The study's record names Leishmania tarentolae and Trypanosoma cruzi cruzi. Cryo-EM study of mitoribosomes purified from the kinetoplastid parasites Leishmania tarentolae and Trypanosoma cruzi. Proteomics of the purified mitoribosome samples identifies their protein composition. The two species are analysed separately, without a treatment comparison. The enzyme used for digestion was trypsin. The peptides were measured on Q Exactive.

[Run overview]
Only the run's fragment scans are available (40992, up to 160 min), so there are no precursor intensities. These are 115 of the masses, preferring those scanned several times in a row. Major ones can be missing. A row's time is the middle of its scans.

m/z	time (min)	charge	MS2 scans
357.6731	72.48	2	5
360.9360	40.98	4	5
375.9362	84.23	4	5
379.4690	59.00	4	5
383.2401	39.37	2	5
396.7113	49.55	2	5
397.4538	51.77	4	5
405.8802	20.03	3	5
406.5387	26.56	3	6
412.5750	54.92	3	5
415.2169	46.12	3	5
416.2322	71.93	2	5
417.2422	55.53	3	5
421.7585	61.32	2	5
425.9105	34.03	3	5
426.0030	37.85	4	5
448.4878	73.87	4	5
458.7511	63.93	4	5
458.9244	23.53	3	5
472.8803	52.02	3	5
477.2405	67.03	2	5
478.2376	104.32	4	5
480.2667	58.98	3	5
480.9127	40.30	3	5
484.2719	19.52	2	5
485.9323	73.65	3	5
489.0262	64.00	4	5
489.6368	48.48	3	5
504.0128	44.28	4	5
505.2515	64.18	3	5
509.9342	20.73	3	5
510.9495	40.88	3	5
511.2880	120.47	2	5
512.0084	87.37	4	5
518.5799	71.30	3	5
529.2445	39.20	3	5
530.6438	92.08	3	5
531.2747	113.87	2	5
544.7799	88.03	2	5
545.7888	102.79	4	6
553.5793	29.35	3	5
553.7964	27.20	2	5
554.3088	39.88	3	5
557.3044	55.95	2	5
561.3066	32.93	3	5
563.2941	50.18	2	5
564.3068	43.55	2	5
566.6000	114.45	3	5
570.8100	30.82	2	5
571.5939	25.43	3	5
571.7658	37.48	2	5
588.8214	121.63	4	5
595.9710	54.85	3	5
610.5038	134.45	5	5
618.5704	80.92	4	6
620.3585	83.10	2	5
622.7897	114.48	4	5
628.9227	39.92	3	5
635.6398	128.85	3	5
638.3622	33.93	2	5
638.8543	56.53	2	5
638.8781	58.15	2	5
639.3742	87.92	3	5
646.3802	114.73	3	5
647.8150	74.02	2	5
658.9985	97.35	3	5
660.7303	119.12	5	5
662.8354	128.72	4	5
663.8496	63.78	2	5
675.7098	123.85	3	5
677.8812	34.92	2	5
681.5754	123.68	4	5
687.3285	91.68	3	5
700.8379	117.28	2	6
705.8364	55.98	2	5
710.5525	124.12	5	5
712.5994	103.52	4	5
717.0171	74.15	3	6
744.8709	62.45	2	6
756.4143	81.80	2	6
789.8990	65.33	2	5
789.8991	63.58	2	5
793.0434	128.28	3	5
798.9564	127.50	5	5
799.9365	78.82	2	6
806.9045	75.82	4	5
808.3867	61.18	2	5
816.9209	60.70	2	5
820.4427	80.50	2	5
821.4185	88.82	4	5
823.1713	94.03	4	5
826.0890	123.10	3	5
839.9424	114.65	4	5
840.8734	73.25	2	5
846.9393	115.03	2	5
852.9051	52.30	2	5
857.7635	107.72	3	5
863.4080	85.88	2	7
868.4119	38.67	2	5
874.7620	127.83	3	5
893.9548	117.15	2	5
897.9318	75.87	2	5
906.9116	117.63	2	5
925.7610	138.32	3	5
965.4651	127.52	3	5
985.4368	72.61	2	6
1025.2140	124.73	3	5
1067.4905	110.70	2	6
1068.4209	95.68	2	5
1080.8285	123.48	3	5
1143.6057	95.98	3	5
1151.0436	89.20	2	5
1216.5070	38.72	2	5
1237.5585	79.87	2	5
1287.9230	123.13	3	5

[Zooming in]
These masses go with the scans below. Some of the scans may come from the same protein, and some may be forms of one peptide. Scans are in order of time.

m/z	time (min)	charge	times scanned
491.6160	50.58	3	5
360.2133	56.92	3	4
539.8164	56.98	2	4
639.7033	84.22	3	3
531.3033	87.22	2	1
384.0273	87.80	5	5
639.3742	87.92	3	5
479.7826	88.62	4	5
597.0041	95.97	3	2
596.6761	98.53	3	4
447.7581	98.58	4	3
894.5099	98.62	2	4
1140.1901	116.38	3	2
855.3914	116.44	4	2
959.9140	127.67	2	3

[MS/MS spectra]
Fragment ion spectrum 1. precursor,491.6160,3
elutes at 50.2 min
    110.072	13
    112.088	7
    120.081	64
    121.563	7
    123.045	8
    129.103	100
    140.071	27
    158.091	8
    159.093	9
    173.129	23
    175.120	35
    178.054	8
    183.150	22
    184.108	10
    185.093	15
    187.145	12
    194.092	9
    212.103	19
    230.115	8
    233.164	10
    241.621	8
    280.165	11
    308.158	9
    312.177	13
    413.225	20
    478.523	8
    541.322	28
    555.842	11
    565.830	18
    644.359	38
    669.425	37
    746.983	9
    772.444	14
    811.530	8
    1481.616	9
Best match: QTIFNSIKKTHR (confidence 99%)
Protein: Pyruvate dehydrogenase E1 component subunit beta (LtaPh_2518000, A0A640KP99)
Annotated peaks: y1 = 175.12; y2 = 312.18; y3 = 413.23; y4 = 541.32; y5 = 669.43; y9²⁺ = 565.83; b2 = 230.12; y1-NH3 = 158.09; b2-H2O = 212.10; Imm-H = 110.07; Imm-R-NH3 = 112.09; Imm-F = 120.08

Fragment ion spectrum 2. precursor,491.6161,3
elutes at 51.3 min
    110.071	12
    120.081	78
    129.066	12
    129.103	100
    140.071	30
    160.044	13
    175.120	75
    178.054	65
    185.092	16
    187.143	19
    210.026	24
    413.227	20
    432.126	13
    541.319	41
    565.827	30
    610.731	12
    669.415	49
The same precursor as scan 1. The peaks in common include that scan's y1, y3, y4, y5 and y9²⁺.
Best match: QTIFNSIKKTHR (confidence 90%)
Protein: Pyruvate dehydrogenase E1 component subunit beta (LtaPh_2518000, A0A640KP99)
Annotated peaks: y1 = 175.12; y3 = 413.23; y4 = 541.32; y5 = 669.42; y9²⁺ = 565.83; Imm-H = 110.07; Imm-F = 120.08

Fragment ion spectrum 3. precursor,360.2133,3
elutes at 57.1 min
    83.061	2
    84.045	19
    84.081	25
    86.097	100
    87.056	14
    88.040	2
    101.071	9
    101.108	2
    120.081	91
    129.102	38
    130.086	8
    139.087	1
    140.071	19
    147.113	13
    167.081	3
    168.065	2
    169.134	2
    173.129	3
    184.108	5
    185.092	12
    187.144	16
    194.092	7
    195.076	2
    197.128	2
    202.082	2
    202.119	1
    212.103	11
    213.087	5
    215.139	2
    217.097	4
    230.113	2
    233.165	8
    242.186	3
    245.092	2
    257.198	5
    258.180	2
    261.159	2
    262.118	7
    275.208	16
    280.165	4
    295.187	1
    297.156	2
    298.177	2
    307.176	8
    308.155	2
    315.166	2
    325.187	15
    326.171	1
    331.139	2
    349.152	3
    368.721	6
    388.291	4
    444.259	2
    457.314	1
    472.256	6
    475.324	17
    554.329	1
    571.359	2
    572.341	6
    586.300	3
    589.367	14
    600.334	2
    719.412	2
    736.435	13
Against scan 1, this peptide measures about 394.21 Da lighter. Recurring here: scan 1's b2. Moved by the same mass, divided by the ion's charge: scan 1's y4 to 147.11 (y1 here), y9²⁺ to 368.72 (y6²⁺ here).
Best match: QTIFNSIKK (confidence 99%)
Protein: Pyruvate dehydrogenase E1 component subunit beta (LtaPh_2518000, A0A640KP99)
Annotated peaks: y1 = 147.11; y2 = 275.21; y3 = 388.29; y4 = 475.32; y5 = 589.37; y5²⁺ = 295.19; y6 = 736.44; y6²⁺ = 368.72; b2 = 230.11; y1-H2O = 129.10; y1-NH3 = 130.09; y2-H2O = 257.20; y2-NH3 = 258.18; y4-H2O = 457.31; y5-H2O = 571.36; y5-NH3 = 572.34; y6-NH3 = 719.41; b2-H2O = 212.10; b2-NH3 = 213.09; b3-H2O = 325.19; b3-NH3 = 326.17; b4-H2O = 472.26; b5-H2O = 586.30; a1 = 101.07; a2 = 202.12; int TI-CO = 187.14; int TI-H2O = 197.13; int NS = 202.08; int TI = 215.14; int IF-CO = 233.17; int IK = 242.19; int IF = 261.16; int FN = 262.12; int NSI-H2O = 297.16; int NSI = 315.17; int FNS-H2O = 331.14; int FNS = 349.15; Imm-Q-NH3 = 84.05; Imm-K-NH3 = 84.08; Imm-L/I = 86.10; Imm-N = 87.06; Imm-K = 101.11; Imm-F = 120.08

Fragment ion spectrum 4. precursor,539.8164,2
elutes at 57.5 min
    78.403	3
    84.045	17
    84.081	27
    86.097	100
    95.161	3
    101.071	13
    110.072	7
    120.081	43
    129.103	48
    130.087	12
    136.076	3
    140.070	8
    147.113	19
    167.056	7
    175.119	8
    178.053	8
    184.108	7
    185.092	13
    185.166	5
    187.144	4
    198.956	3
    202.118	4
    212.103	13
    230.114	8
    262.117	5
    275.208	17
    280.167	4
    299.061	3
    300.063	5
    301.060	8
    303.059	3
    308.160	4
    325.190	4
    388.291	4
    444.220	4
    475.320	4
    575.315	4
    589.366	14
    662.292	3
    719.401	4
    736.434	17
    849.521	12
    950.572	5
Same neutral mass as scan 3, in a different charge state and at about the same time. Recurring here: scan 3's b2, y1, y2, y3, y4, y5 and y6.
Best match: QTIFNSIKK (confidence 99%)
Protein: Pyruvate dehydrogenase E1 component subunit beta (LtaPh_2518000, A0A640KP99)
Annotated peaks: y1 = 147.11; y2 = 275.21; y3 = 388.29; y4 = 475.32; y5 = 589.37; y6 = 736.43; y7 = 849.52; y8 = 950.57; b2 = 230.11; y1-H2O = 129.10; y1-NH3 = 130.09; y6-NH3 = 719.40; b2-H2O = 212.10; b3-H2O = 325.19; a1 = 101.07; a2 = 202.12; int FN = 262.12; Imm-Q-NH3 = 84.05; Imm-K-NH3 = 84.08; Imm-L/I = 86.10; Imm-F = 120.08

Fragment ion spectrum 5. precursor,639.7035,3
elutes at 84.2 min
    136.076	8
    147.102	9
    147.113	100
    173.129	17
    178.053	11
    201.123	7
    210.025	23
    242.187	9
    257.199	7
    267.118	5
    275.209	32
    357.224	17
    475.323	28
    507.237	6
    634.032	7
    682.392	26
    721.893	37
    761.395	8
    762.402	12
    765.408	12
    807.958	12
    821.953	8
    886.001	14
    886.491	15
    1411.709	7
Against scan 4, the neutral mass is about 838.47 Da heavier. Recurring here: that scan's y1, y2 and y4.
Best match: SLRPLDRQTIFN[+0.9840]SIKK (confidence 90%)
Protein: Pyruvate dehydrogenase E1 component subunit beta (LtaPh_2518000, A0A640KP99)
Annotated peaks: y1 = 147.11; y2 = 275.21; y4 = 475.32; b2 = 201.12; b3 = 357.22; b6 = 682.39; b12²⁺ = 721.89; b13²⁺ = 765.41; b14²⁺ = 821.95; b15²⁺ = 886.00; y2-H2O = 257.20; a2 = 173.13; p-NH3³⁺ = 634.03; int IK = 242.19

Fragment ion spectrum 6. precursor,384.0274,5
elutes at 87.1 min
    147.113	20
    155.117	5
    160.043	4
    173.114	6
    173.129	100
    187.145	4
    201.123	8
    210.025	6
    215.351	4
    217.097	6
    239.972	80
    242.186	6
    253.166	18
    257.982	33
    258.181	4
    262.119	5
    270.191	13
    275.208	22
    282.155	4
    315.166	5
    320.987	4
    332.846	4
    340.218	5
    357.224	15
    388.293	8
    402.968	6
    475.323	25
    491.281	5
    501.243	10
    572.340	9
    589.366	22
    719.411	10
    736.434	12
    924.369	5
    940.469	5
Against scan 5, this peptide measures about 0.99 Da lighter. Recurring here: that scan's b2, b3, y1, y2 and y4.
Best match: SLRPLDRQTIFNSIKK (confidence 99%)
Protein: Pyruvate dehydrogenase E1 component subunit beta (LtaPh_2518000, A0A640KP99)
Annotated peaks: y1 = 147.11; y2 = 275.21; y3 = 388.29; y4 = 475.32; y5 = 589.37; y6 = 736.43; b2 = 201.12; b3 = 357.22; y2-NH3 = 258.18; y5-NH3 = 572.34; y6-NH3 = 719.41; a2 = 173.13; int IK = 242.19; int FN = 262.12; int LR = 270.19; int NSI = 315.17; int DRQT = 501.24

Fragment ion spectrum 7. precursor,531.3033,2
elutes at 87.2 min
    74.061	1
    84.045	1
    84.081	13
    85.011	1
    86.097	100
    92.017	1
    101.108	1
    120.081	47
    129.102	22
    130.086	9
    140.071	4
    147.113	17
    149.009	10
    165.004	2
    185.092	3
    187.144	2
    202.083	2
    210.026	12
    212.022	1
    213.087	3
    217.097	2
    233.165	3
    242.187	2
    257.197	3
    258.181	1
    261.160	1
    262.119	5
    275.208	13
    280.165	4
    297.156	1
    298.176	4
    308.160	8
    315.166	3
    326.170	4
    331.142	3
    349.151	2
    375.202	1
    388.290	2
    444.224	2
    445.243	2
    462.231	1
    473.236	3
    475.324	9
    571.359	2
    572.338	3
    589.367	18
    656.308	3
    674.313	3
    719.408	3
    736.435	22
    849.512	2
Relative to scan 3, this peptide measures about 17.03 Da lighter. Shared peaks include scan 3's y1, y2, y3, y4, y5 and y6. Shifted by that mass: scan 3's b2 to 213.09.
Best match: [-17.0265]-QTIFNSIKK (confidence 99%)
Protein: Pyruvate dehydrogenase E1 component subunit beta (LtaPh_2518000, A0A640KP99)
Annotated peaks: y1 = 147.11; y2 = 275.21; y3 = 388.29; y4 = 475.32; y5 = 589.37; y6 = 736.44; y7 = 849.51; b2 = 213.09; b3 = 326.17; b4 = 473.24; b6 = 674.31; y1-H2O = 129.10; y1-NH3 = 130.09; y2-H2O = 257.20; y2-NH3 = 258.18; y5-H2O = 571.36; y5-NH3 = 572.34; y6-NH3 = 719.41; b3-H2O = 308.16; b6-H2O = 656.31; a1 = 84.05; a2 = 185.09; a3 = 298.18; a4 = 445.24; int NS = 202.08; int IF-CO = 233.17; int IK = 242.19; int IF = 261.16; int FN = 262.12; int NSI-H2O = 297.16; int NSI = 315.17; int FNS-H2O = 331.14; int FNS = 349.15; int IFN = 375.20; Imm-T = 74.06; Imm-K-NH3 = 84.08; Imm-L/I = 86.10; Imm-K = 101.11; Imm-F = 120.08

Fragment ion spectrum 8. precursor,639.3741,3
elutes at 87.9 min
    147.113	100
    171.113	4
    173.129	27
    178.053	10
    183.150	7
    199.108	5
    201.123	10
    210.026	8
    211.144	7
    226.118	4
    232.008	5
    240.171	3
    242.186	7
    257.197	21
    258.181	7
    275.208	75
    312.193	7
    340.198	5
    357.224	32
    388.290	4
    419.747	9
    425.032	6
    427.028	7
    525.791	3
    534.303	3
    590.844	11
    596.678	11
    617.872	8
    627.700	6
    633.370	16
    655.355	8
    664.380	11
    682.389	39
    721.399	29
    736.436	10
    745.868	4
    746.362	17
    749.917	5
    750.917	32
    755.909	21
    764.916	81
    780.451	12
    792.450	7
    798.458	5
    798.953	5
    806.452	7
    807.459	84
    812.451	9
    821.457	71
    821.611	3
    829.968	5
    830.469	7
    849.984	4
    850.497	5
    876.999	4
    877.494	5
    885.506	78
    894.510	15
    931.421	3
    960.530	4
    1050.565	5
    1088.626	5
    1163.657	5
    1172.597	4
The same neutral mass as scan 6, at another charge. Shared peaks include that scan's b2, b3, y1, y2, y3 and y6.
Best match: SLRPLDRQTIFNSIKK (confidence 99%)
Protein: Pyruvate dehydrogenase E1 component subunit beta (LtaPh_2518000, A0A640KP99)
Annotated peaks: y1 = 147.11; y2 = 275.21; y3 = 388.29; y6 = 736.44; y10²⁺ = 617.87; y13²⁺ = 780.45; b2 = 201.12; b3 = 357.22; b6 = 682.39; b7²⁺ = 419.75; b9²⁺ = 534.30; b10²⁺ = 590.84; b11²⁺ = 664.38; b12²⁺ = 721.40; b13²⁺ = 764.92; b14²⁺ = 821.46; b15²⁺ = 885.51; y2-H2O = 257.20; y2-NH3 = 258.18; y14-NH3²⁺ = 849.98; b3-NH3 = 340.20; b9-NH3 = 1050.57; b9-NH3²⁺ = 525.79; b10-NH3 = 1163.66; b13-H2O²⁺ = 755.91; b14-H2O²⁺ = 812.45; b15-NH3²⁺ = 877.00; a2 = 173.13; p-H2O³⁺ = 633.37; int PL-CO = 183.15; int PL = 211.14; int IK = 242.19; b15-NH3²⁺ isotope = 877.49

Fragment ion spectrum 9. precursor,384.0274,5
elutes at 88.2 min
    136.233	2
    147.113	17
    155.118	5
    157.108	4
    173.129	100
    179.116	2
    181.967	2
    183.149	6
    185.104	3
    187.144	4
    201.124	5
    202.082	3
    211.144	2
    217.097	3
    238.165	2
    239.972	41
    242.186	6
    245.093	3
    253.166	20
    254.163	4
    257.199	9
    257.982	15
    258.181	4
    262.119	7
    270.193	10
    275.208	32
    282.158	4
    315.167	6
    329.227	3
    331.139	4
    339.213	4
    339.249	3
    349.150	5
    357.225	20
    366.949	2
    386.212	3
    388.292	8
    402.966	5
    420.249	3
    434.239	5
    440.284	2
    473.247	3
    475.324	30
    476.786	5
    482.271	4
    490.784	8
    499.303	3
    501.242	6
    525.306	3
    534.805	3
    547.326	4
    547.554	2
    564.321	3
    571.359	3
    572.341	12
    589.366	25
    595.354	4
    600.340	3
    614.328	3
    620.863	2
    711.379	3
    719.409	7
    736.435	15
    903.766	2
The same precursor as scan 6. Shared peaks include that scan's b2, b3, y1, y2, y3, y4, y5 and y6.
Best match: SLRPLDRQTIFNSIKK (confidence 99%)
Protein: Pyruvate dehydrogenase E1 component subunit beta (LtaPh_2518000, A0A640KP99)
Annotated peaks: y1 = 147.11; y2 = 275.21; y3 = 388.29; y4 = 475.32; y4²⁺ = 238.17; y5 = 589.37; y6 = 736.44; b2 = 201.12; b3 = 357.23; b3²⁺ = 179.12; y2-H2O = 257.20; y2-NH3 = 258.18; y5-H2O = 571.36; y5-NH3 = 572.34; y6-NH3 = 719.41; b3-H2O = 339.21; a2 = 173.13; a3 = 329.23; int PL-CO = 183.15; int NS = 202.08; int PL = 211.14; int IK = 242.19; int RP = 254.16; int FN = 262.12; int LR = 270.19; int NSI = 315.17; int FNS-H2O = 331.14; int FNS = 349.15; int RQT = 386.21; int RPLD = 482.27; int RQTI = 499.30; int DRQT = 501.24; int PLDRQT = 711.38

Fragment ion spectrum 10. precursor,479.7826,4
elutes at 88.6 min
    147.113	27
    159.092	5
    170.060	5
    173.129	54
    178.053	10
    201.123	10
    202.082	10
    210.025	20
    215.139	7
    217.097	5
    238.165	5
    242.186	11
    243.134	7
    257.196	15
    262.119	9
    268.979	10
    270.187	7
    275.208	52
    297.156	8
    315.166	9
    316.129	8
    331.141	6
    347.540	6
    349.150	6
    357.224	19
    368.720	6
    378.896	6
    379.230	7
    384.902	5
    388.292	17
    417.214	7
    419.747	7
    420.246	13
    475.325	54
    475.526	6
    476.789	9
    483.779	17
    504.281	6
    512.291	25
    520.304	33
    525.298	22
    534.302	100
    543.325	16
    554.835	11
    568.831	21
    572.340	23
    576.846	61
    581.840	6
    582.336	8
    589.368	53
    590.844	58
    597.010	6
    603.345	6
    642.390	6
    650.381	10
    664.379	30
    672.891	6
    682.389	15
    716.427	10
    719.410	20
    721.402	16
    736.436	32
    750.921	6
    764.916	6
The same neutral mass as scan 6, at another charge, but 2 min later. Recurring here: scan 6's b2, b3, y1, y2, y3, y4, y5 and y6.
Best match: SLRPLDRQTIFNSIKK (confidence 99%)
Protein: Pyruvate dehydrogenase E1 component subunit beta (LtaPh_2518000, A0A640KP99)
Annotated peaks: y1 = 147.11; y2 = 275.21; y3 = 388.29; y4 = 475.33; y4²⁺ = 238.17; y5 = 589.37; y6 = 736.44; y6²⁺ = 368.72; b2 = 201.12; b3 = 357.22; b6 = 682.39; b7²⁺ = 419.75; b8²⁺ = 483.78; b9²⁺ = 534.30; b10²⁺ = 590.84; b11²⁺ = 664.38; b12²⁺ = 721.40; b13²⁺ = 764.92; y2-H2O = 257.20; y5-NH3 = 572.34; y6-NH3 = 719.41; b9-H2O²⁺ = 525.30; b10-H2O²⁺ = 581.84; b10-NH3²⁺ = 582.34; a2 = 173.13; p-NH3⁴⁺ = 475.53; int NS = 202.08; int TI = 215.14; int IK = 242.19; int FN = 262.12; int NSI-H2O = 297.16; int NSI = 315.17; int FNS-H2O = 331.14; int FNS = 349.15

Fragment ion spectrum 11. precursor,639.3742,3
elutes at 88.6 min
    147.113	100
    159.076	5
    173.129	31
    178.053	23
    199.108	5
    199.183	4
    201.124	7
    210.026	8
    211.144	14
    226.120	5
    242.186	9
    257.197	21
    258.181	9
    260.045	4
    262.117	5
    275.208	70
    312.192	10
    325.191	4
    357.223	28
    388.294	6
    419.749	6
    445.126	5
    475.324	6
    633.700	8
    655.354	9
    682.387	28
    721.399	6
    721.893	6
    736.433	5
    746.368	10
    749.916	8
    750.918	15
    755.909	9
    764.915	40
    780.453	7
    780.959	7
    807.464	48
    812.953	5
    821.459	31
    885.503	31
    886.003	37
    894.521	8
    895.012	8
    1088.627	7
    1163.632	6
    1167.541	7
The same neutral mass as scan 6, in a different charge state, but 2 min later. The peaks in common include that scan's b2, b3, y1, y2, y3, y4 and y6.
Best match: SLRPLDRQTIFNSIKK (confidence 99%)
Protein: Pyruvate dehydrogenase E1 component subunit beta (LtaPh_2518000, A0A640KP99)
Annotated peaks: y1 = 147.11; y2 = 275.21; y3 = 388.29; y4 = 475.32; y6 = 736.43; y13²⁺ = 780.45; b2 = 201.12; b3 = 357.22; b6 = 682.39; b7²⁺ = 419.75; b12²⁺ = 721.40; b13²⁺ = 764.92; b14²⁺ = 821.46; b15²⁺ = 885.50; y2-H2O = 257.20; y2-NH3 = 258.18; b13-H2O²⁺ = 755.91; b14-NH3²⁺ = 812.95; a2 = 173.13; p-NH3³⁺ = 633.70; int PL = 211.14; int IK = 242.19; int FN = 262.12; y13²⁺ isotope = 780.96; b15²⁺ isotope = 886.00

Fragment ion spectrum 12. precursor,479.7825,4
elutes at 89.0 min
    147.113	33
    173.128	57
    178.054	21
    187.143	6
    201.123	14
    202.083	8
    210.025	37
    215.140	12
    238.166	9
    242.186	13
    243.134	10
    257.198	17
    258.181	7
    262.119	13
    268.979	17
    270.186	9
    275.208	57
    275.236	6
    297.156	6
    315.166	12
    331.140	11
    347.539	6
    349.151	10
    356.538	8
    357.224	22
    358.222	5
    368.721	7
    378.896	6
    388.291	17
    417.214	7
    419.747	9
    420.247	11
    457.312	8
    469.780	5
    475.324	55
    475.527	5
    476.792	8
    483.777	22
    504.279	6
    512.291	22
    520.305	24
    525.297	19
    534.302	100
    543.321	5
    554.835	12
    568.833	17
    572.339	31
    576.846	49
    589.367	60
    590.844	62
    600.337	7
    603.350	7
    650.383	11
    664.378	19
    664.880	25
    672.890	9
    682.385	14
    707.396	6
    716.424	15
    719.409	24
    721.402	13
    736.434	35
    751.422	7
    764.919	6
The same neutral mass as scan 11, at another charge and at about the same time. Shared peaks include scan 11's b7²⁺, b12²⁺, b13²⁺, y1, y2, y3, y4 and y6.
Best match: SLRPLDRQTIFNSIKK (confidence 99%)
Protein: Pyruvate dehydrogenase E1 component subunit beta (LtaPh_2518000, A0A640KP99)
Annotated peaks: y1 = 147.11; y2 = 275.21; y3 = 388.29; y4 = 475.32; y4²⁺ = 238.17; y5 = 589.37; y6 = 736.43; y6²⁺ = 368.72; b2 = 201.12; b3 = 357.22; b6 = 682.39; b7²⁺ = 419.75; b8²⁺ = 483.78; b9²⁺ = 534.30; b9³⁺ = 356.54; b10²⁺ = 590.84; b11²⁺ = 664.38; b12²⁺ = 721.40; b13²⁺ = 764.92; y2-H2O = 257.20; y2-NH3 = 258.18; y4-H2O = 457.31; y5-NH3 = 572.34; y6-NH3 = 719.41; b9-H2O²⁺ = 525.30; a2 = 173.13; p-NH3⁴⁺ = 475.53; int TI-CO = 187.14; int NS = 202.08; int TI = 215.14; int IK = 242.19; int FN = 262.12; int NSI-H2O = 297.16; int NSI = 315.17; int FNS-H2O = 331.14; int FNS = 349.15; b11²⁺ isotope = 664.88

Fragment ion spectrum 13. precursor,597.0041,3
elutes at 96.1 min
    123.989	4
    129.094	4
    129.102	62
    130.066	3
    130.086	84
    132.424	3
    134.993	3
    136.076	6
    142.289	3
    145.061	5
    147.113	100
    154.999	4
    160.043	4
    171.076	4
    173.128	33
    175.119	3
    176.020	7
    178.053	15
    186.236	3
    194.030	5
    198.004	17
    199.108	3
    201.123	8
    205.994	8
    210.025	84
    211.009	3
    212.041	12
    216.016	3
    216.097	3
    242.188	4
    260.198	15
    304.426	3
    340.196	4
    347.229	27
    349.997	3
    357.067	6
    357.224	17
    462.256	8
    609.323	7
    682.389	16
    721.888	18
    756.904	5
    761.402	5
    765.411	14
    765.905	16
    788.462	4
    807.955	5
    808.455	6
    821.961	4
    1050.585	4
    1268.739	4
Compared with scan 5, this peptide measures about 128.10 Da lighter. Recurring here: scan 5's b2, b3, b6, b12²⁺, b13²⁺ and y1. Shifted by that mass: that scan's y4 to 347.23 (y3 here).
Best match: SLRPLDRQTIFN[+0.9840]SIK (confidence 99%)
Protein: Pyruvate dehydrogenase E1 component subunit beta (LtaPh_2518000, A0A640KP99)
Annotated peaks: y1 = 147.11; y2 = 260.20; y3 = 347.23; y4 = 462.26; y5 = 609.32; b2 = 201.12; b3 = 357.22; b6 = 682.39; b12²⁺ = 721.89; b13²⁺ = 765.41; y1-H2O = 129.10; y1-NH3 = 130.09; y2-H2O = 242.19; b3-NH3 = 340.20; a2 = 173.13

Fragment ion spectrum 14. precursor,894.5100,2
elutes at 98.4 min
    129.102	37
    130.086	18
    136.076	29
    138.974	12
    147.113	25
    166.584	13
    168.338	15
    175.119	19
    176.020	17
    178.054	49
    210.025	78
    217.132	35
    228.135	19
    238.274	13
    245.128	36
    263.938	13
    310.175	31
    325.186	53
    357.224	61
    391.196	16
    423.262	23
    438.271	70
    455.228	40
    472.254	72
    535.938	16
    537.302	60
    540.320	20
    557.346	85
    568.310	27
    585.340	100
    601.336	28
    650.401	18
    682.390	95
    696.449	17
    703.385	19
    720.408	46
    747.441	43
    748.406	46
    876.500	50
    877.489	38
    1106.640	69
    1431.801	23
Compared with scan 13, this peptide measures about 0.99 Da lighter. The peaks in common include that scan's b3, b6 and y1.
Best match: SLRPLDRQTIFNSIK (confidence 60%)
Protein: Pyruvate dehydrogenase E1 component subunit beta (LtaPh_2518000, A0A640KP99), if the peptide is right
Annotated peaks: y1 = 147.11; y9 = 1106.64; y12 = 1431.80; b3 = 357.22; b6 = 682.39; y1-H2O = 129.10; y1-NH3 = 130.09

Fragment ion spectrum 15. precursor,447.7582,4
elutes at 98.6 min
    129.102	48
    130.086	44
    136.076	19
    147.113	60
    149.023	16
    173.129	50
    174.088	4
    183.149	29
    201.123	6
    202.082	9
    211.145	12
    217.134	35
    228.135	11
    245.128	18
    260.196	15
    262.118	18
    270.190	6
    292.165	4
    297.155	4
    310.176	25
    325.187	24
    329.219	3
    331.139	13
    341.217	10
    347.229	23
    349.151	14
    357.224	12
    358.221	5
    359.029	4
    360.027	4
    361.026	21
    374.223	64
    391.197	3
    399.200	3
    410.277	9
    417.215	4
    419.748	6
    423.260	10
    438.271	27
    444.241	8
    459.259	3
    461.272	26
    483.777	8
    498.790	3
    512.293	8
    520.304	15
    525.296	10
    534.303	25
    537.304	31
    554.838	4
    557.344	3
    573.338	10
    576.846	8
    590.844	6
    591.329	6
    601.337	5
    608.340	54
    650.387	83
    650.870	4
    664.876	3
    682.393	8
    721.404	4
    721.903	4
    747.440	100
Compared with scan 13, the neutral mass is about 0.99 Da lighter. Recurring here: scan 13's b2, b3, b6, y1, y2 and y3. Shifted by that mass, divided by the ion's charge: that scan's b12²⁺ to 721.40, y4 to 461.27, y5 to 608.34.
Best match: SLRPLDRQTIFNSIK (confidence 99%)
Protein: Pyruvate dehydrogenase E1 component subunit beta (LtaPh_2518000, A0A640KP99)
Annotated peaks: y1 = 147.11; y2 = 260.20; y3 = 347.23; y4 = 461.27; y5 = 608.34; b2 = 201.12; b3 = 357.22; b6 = 682.39; b7²⁺ = 419.75; b8²⁺ = 483.78; b9²⁺ = 534.30; b10²⁺ = 590.84; b12²⁺ = 721.40; y1-H2O = 129.10; y1-NH3 = 130.09; y3-H2O = 329.22; y4-NH3 = 444.24; b9-H2O²⁺ = 525.30; a2 = 173.13; int FNS-H2O = 331.14; int FNS = 349.15; b12²⁺ isotope = 721.90

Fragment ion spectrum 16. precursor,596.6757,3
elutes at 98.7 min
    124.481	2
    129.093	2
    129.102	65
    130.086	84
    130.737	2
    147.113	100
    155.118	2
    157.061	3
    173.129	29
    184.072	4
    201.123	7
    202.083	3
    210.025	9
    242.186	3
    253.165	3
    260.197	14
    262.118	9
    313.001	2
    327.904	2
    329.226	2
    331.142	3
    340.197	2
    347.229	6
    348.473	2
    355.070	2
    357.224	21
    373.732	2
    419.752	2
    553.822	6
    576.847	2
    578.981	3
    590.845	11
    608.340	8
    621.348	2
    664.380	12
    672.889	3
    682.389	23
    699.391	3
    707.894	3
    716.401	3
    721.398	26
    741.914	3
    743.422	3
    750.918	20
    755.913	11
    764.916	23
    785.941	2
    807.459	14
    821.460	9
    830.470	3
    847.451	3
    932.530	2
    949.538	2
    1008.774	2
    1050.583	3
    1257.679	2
The same neutral mass as scan 15, at another charge and at about the same time. The peaks in common include scan 15's b6, b7²⁺, b10²⁺, b12²⁺, y1, y2, y3 and y5.
Best match: SLRPLDRQTIFNSIK (confidence 99%)
Protein: Pyruvate dehydrogenase E1 component subunit beta (LtaPh_2518000, A0A640KP99)
Annotated peaks: y1 = 147.11; y2 = 260.20; y3 = 347.23; y5 = 608.34; y9²⁺ = 553.82; y12²⁺ = 716.40; b2 = 201.12; b3 = 357.22; b6 = 682.39; b7²⁺ = 419.75; b10²⁺ = 590.85; b11²⁺ = 664.38; b12²⁺ = 721.40; b13²⁺ = 764.92; b14²⁺ = 821.46; y1-H2O = 129.10; y1-NH3 = 130.09; y2-H2O = 242.19; y12-NH3²⁺ = 707.89; y13-NH3²⁺ = 785.94; b3-NH3 = 340.20; b13-H2O²⁺ = 755.91; a2 = 173.13; int NS-H2O = 184.07; int NS = 202.08; int FN = 262.12

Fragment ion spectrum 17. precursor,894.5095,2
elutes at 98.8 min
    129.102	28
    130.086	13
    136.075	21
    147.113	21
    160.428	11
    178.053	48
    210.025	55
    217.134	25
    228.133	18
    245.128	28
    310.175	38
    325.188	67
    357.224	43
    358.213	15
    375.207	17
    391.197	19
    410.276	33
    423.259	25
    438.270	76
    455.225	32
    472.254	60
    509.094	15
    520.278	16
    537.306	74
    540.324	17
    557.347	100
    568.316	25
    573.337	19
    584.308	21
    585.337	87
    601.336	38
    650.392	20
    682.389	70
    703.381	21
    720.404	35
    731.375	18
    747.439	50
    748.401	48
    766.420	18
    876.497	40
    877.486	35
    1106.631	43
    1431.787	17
The same neutral mass as scan 15, at another charge and at about the same time. Recurring here: scan 15's b3, b6 and y1.
Best match: SLRPLDRQTIFNSIK (confidence 60%)
Protein: Pyruvate dehydrogenase E1 component subunit beta (LtaPh_2518000, A0A640KP99), if the peptide is right
Annotated peaks: y1 = 147.11; y9 = 1106.63; y12 = 1431.79; b3 = 357.22; b6 = 682.39; y1-H2O = 129.10; y1-NH3 = 130.09

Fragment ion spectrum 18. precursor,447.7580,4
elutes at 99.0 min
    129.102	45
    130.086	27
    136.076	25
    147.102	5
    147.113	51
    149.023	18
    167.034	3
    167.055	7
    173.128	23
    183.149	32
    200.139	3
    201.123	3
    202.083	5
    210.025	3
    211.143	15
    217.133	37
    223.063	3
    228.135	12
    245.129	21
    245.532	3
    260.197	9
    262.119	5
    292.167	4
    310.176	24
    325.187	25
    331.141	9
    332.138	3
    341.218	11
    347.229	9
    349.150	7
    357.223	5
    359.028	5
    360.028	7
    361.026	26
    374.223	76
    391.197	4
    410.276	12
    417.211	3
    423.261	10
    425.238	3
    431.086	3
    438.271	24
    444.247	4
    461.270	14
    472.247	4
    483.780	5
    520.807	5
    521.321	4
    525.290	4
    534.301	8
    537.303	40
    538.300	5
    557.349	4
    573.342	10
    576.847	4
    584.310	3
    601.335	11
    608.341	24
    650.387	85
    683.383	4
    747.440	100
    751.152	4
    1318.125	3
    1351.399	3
The same precursor as scan 15 and at about the same time. The peaks in common include scan 15's b3, b8²⁺, b9²⁺, y1, y2, y3, y4 and y5.
Best match: SLRPLDRQTIFNSIK (confidence 99%)
Protein: Pyruvate dehydrogenase E1 component subunit beta (LtaPh_2518000, A0A640KP99)
Annotated peaks: y1 = 147.11; y2 = 260.20; y3 = 347.23; y4 = 461.27; y5 = 608.34; b2 = 201.12; b3 = 357.22; b8²⁺ = 483.78; b9²⁺ = 534.30; y1-H2O = 129.10; y1-NH3 = 130.09; y4-NH3 = 444.25; b9-H2O²⁺ = 525.29; a2 = 173.13
Likely co-fragmented peptide: FPLNLYK, charge 2, m/z 447.76; its peaks: b2 = 245.13; y2 = 310.18; y3 = 423.26; y4 = 537.30; y5 = 650.39; y6 = 747.44

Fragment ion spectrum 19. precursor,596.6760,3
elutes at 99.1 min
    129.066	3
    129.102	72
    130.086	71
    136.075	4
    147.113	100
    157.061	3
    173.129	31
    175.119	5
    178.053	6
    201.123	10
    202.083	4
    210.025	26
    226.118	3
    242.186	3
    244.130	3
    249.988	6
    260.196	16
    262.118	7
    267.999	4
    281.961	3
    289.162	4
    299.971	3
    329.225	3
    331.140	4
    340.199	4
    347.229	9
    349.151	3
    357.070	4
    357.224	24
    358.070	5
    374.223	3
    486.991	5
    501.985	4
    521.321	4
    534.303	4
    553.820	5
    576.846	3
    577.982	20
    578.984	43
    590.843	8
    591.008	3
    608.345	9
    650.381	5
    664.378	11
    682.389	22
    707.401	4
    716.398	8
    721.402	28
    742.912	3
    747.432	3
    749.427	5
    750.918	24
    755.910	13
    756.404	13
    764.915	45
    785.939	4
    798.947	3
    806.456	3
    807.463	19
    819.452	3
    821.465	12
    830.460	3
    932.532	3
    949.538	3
The same precursor as scan 16 and at about the same time. Recurring here: scan 16's b13²⁺, b14²⁺, y1, y2, y3, y5, y9²⁺ and y12²⁺.
Best match: SLRPLDRQTIFNSIK (confidence 99%)
Protein: Pyruvate dehydrogenase E1 component subunit beta (LtaPh_2518000, A0A640KP99)
Annotated peaks: y1 = 147.11; y2 = 260.20; y3 = 347.23; y5 = 608.35; y9²⁺ = 553.82; y12²⁺ = 716.40; b2 = 201.12; b3 = 357.22; b6 = 682.39; b9²⁺ = 534.30; b10²⁺ = 590.84; b11²⁺ = 664.38; b12²⁺ = 721.40; b13²⁺ = 764.92; b14²⁺ = 821.47; y1-H2O = 129.10; y1-NH3 = 130.09; y2-H2O = 242.19; y12-H2O²⁺ = 707.40; y13-NH3²⁺ = 785.94; b3-NH3 = 340.20; b13-H2O²⁺ = 755.91; b13-NH3²⁺ = 756.40; a2 = 173.13; int NS = 202.08; int FN = 262.12; int FNS-H2O = 331.14; int FNS = 349.15

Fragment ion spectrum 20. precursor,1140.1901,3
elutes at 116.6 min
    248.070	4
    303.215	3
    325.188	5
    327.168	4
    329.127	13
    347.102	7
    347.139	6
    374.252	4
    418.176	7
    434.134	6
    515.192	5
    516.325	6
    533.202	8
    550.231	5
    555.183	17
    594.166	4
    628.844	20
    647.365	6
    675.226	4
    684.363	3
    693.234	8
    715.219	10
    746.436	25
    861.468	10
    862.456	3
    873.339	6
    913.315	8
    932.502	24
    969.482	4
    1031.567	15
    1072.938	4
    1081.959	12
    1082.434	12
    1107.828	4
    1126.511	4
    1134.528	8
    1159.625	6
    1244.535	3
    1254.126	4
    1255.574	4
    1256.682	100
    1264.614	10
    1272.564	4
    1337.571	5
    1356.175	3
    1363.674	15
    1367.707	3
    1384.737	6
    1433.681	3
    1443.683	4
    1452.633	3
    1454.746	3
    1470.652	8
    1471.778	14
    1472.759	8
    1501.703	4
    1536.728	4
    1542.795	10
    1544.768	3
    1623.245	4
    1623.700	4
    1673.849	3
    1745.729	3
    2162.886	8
Best match: VSC[+57.0215]ADC[+57.0215]PTPYSKDIEMASQPQVADVMAAAKR, carrying a sodium ion in place of a proton (+21.982 Da) at an undetermined site (confidence 90%)
Protein: Pyruvate dehydrogenase E1 component subunit beta (LtaPh_2518000, A0A640KP99)
Annotated peaks: y2 = 303.22; y3 = 374.25; y5 = 516.33; y6 = 647.37; y7 = 746.44; y8 = 861.47; y9 = 932.50; y10 = 1031.57; y11 = 1159.63; y12 = 1256.68; y12²⁺ = 628.84; y13 = 1384.74; y14 = 1471.78; y15 = 1542.80; y16 = 1673.85; y18²⁺ = 969.48; y23²⁺ = 1264.61; y25²⁺ = 1363.67; y26²⁺ = 1443.68; y28²⁺ = 1536.73; b3 = 347.14; b4 = 418.18; b5 = 533.20; b6 = 693.23; b15 = 1745.73; b19 = 2162.89; y13-NH3 = 1367.71; y13-NH3²⁺ = 684.36; y14-NH3 = 1454.75; b3-H2O = 329.13; b5-H2O = 515.19; b6-H2O = 675.23; b19-H2O²⁺ = 1072.94; p-NH3³⁺ = 1134.53; int SC[+57.0215] = 248.07; int PQV = 325.19; int C[+57.0215]AD = 347.10; int SC[+57.0215]AD = 434.13

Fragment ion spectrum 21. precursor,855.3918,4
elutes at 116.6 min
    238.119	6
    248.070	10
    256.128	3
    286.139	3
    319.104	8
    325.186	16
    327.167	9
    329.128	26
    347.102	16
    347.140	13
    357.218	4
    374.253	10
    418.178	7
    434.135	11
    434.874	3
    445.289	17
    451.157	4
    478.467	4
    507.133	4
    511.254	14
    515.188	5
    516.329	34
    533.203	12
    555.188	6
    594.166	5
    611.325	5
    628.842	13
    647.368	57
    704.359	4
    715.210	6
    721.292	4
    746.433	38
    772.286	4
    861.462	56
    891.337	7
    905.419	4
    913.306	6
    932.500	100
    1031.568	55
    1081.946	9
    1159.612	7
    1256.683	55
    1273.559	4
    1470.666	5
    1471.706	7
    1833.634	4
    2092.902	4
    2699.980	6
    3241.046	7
The same neutral mass as scan 20, at another charge and at about the same time. A modification may sit on another residue here, which would move the fragments between the two sites. Recurring here: that scan's y6, y7, y8, y9, y10, y11, y12 and y12²⁺.
Best match: VSC[+57.0215]ADC[+57.0215]PTPYSKDIEMASQPQVADVMAAAKR with a sodium ion in place of a proton (+21.982 Da); the site is not settled (confidence 90%)
Protein: Pyruvate dehydrogenase E1 component subunit beta (LtaPh_2518000, A0A640KP99)
Annotated peaks: y3 = 374.25; y4 = 445.29; y5 = 516.33; y6 = 647.37; y7 = 746.43; y8 = 861.46; y9 = 932.50; y10 = 1031.57; y11 = 1159.61; y12 = 1256.68; y12²⁺ = 628.84; b3 = 347.14; b4 = 418.18; b5 = 555.19; b6 = 715.21; b8 = 913.31; b19²⁺ = 1081.95; b3-H2O = 329.13; int SC[+57.0215] = 248.07; int VAD = 286.14; int PQV = 325.19; int PQVAD = 511.25; int PYSKDI = 704.36

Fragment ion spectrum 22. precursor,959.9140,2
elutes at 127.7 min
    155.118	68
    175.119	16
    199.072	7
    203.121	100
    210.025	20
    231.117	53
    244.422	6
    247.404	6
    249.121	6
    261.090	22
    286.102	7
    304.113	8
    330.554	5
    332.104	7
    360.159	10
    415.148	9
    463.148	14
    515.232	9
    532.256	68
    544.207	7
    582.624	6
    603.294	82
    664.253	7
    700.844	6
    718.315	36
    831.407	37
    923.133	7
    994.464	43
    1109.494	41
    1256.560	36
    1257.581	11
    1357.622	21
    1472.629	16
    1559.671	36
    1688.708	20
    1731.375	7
Best match: VMESDTFDYLDAPMER (confidence 99%)
Protein: Pyruvate dehydrogenase E1 component subunit beta (LtaPh_2518000, A0A640KP99)
Annotated peaks: y1 = 175.12; y4 = 532.26; y5 = 603.29; y6 = 718.32; y7 = 831.41; y8 = 994.46; y9 = 1109.49; y10 = 1256.56; y11 = 1357.62; y12 = 1472.63; y13 = 1559.67; y14 = 1688.71; b2 = 231.12; b3 = 360.16; y4-NH3 = 515.23; b5-H2O = 544.21; a2 = 203.12; int ME = 261.09; int SDT-H2O = 286.10; int SDT = 304.11; int MESD = 463.15

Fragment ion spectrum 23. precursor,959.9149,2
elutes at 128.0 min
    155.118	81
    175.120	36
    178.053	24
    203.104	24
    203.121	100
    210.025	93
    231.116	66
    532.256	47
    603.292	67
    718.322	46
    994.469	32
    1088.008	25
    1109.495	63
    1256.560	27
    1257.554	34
The same precursor as scan 22 and at about the same time. Shared peaks include that scan's b2, y1, y4, y5, y6, y8, y9 and y10.
Best match: VMESDTFDYLDAPMER (confidence 99%)
Protein: Pyruvate dehydrogenase E1 component subunit beta (LtaPh_2518000, A0A640KP99)
Annotated peaks: y1 = 175.12; y4 = 532.26; y5 = 603.29; y6 = 718.32; y8 = 994.47; y9 = 1109.50; y10 = 1256.56; b2 = 231.12; a2 = 203.12; y10 isotope = 1257.55

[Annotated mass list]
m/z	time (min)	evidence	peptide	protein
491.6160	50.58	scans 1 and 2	QTIFNSIKKTHR	Pyruvate dehydrogenase E1 component subunit beta (A0A640KP99)
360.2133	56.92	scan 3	QTIFNSIKK	Pyruvate dehydrogenase E1 component subunit beta (A0A640KP99)
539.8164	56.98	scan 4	QTIFNSIKK	Pyruvate dehydrogenase E1 component subunit beta (A0A640KP99)
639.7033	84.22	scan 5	SLRPLDRQTIFN[+0.9840]SIKK	Pyruvate dehydrogenase E1 component subunit beta (A0A640KP99)
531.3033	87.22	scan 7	[-17.0265]-QTIFNSIKK	Pyruvate dehydrogenase E1 component subunit beta (A0A640KP99)
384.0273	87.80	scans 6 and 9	SLRPLDRQTIFNSIKK	Pyruvate dehydrogenase E1 component subunit beta (A0A640KP99)
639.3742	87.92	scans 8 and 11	SLRPLDRQTIFNSIKK	Pyruvate dehydrogenase E1 component subunit beta (A0A640KP99)
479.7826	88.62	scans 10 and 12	SLRPLDRQTIFNSIKK	Pyruvate dehydrogenase E1 component subunit beta (A0A640KP99)
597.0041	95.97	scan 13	SLRPLDRQTIFN[+0.9840]SIK	Pyruvate dehydrogenase E1 component subunit beta (A0A640KP99)
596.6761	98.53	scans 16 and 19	SLRPLDRQTIFNSIK	Pyruvate dehydrogenase E1 component subunit beta (A0A640KP99)
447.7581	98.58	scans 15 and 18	SLRPLDRQTIFNSIK	Pyruvate dehydrogenase E1 component subunit beta (A0A640KP99)
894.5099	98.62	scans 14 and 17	SLRPLDRQTIFNSIK (uncertain)	Pyruvate dehydrogenase E1 component subunit beta (A0A640KP99), if the peptide is right
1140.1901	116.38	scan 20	VSC[+57.0215]ADC[+57.0215]PTPYSKDIEMASQPQVADVMAAAKR and a sodium ion in place of a proton (+21.982 Da), position not fixed by the fragments	Pyruvate dehydrogenase E1 component subunit beta (A0A640KP99)
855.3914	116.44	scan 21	VSC[+57.0215]ADC[+57.0215]PTPYSKDIEMASQPQVADVMAAAKR with a sodium ion in place of a proton (+21.982 Da) (unlocalised)	Pyruvate dehydrogenase E1 component subunit beta (A0A640KP99)
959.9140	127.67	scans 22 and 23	VMESDTFDYLDAPMER	Pyruvate dehydrogenase E1 component subunit beta (A0A640KP99)

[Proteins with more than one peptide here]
- Scans 1, 2, 3, 4, 5, 6, 7, 8, 9, 10, 11, 12, 13, 15, 16, 18, 19, 20, 21, 22 and 23: 6 peptides of Pyruvate dehydrogenase E1 component subunit beta (LtaPh_2518000, A0A640KP99). These scans cover residues 262-280 and 301-347 of its 350 residues. Scans 14 and 17 may belong here too.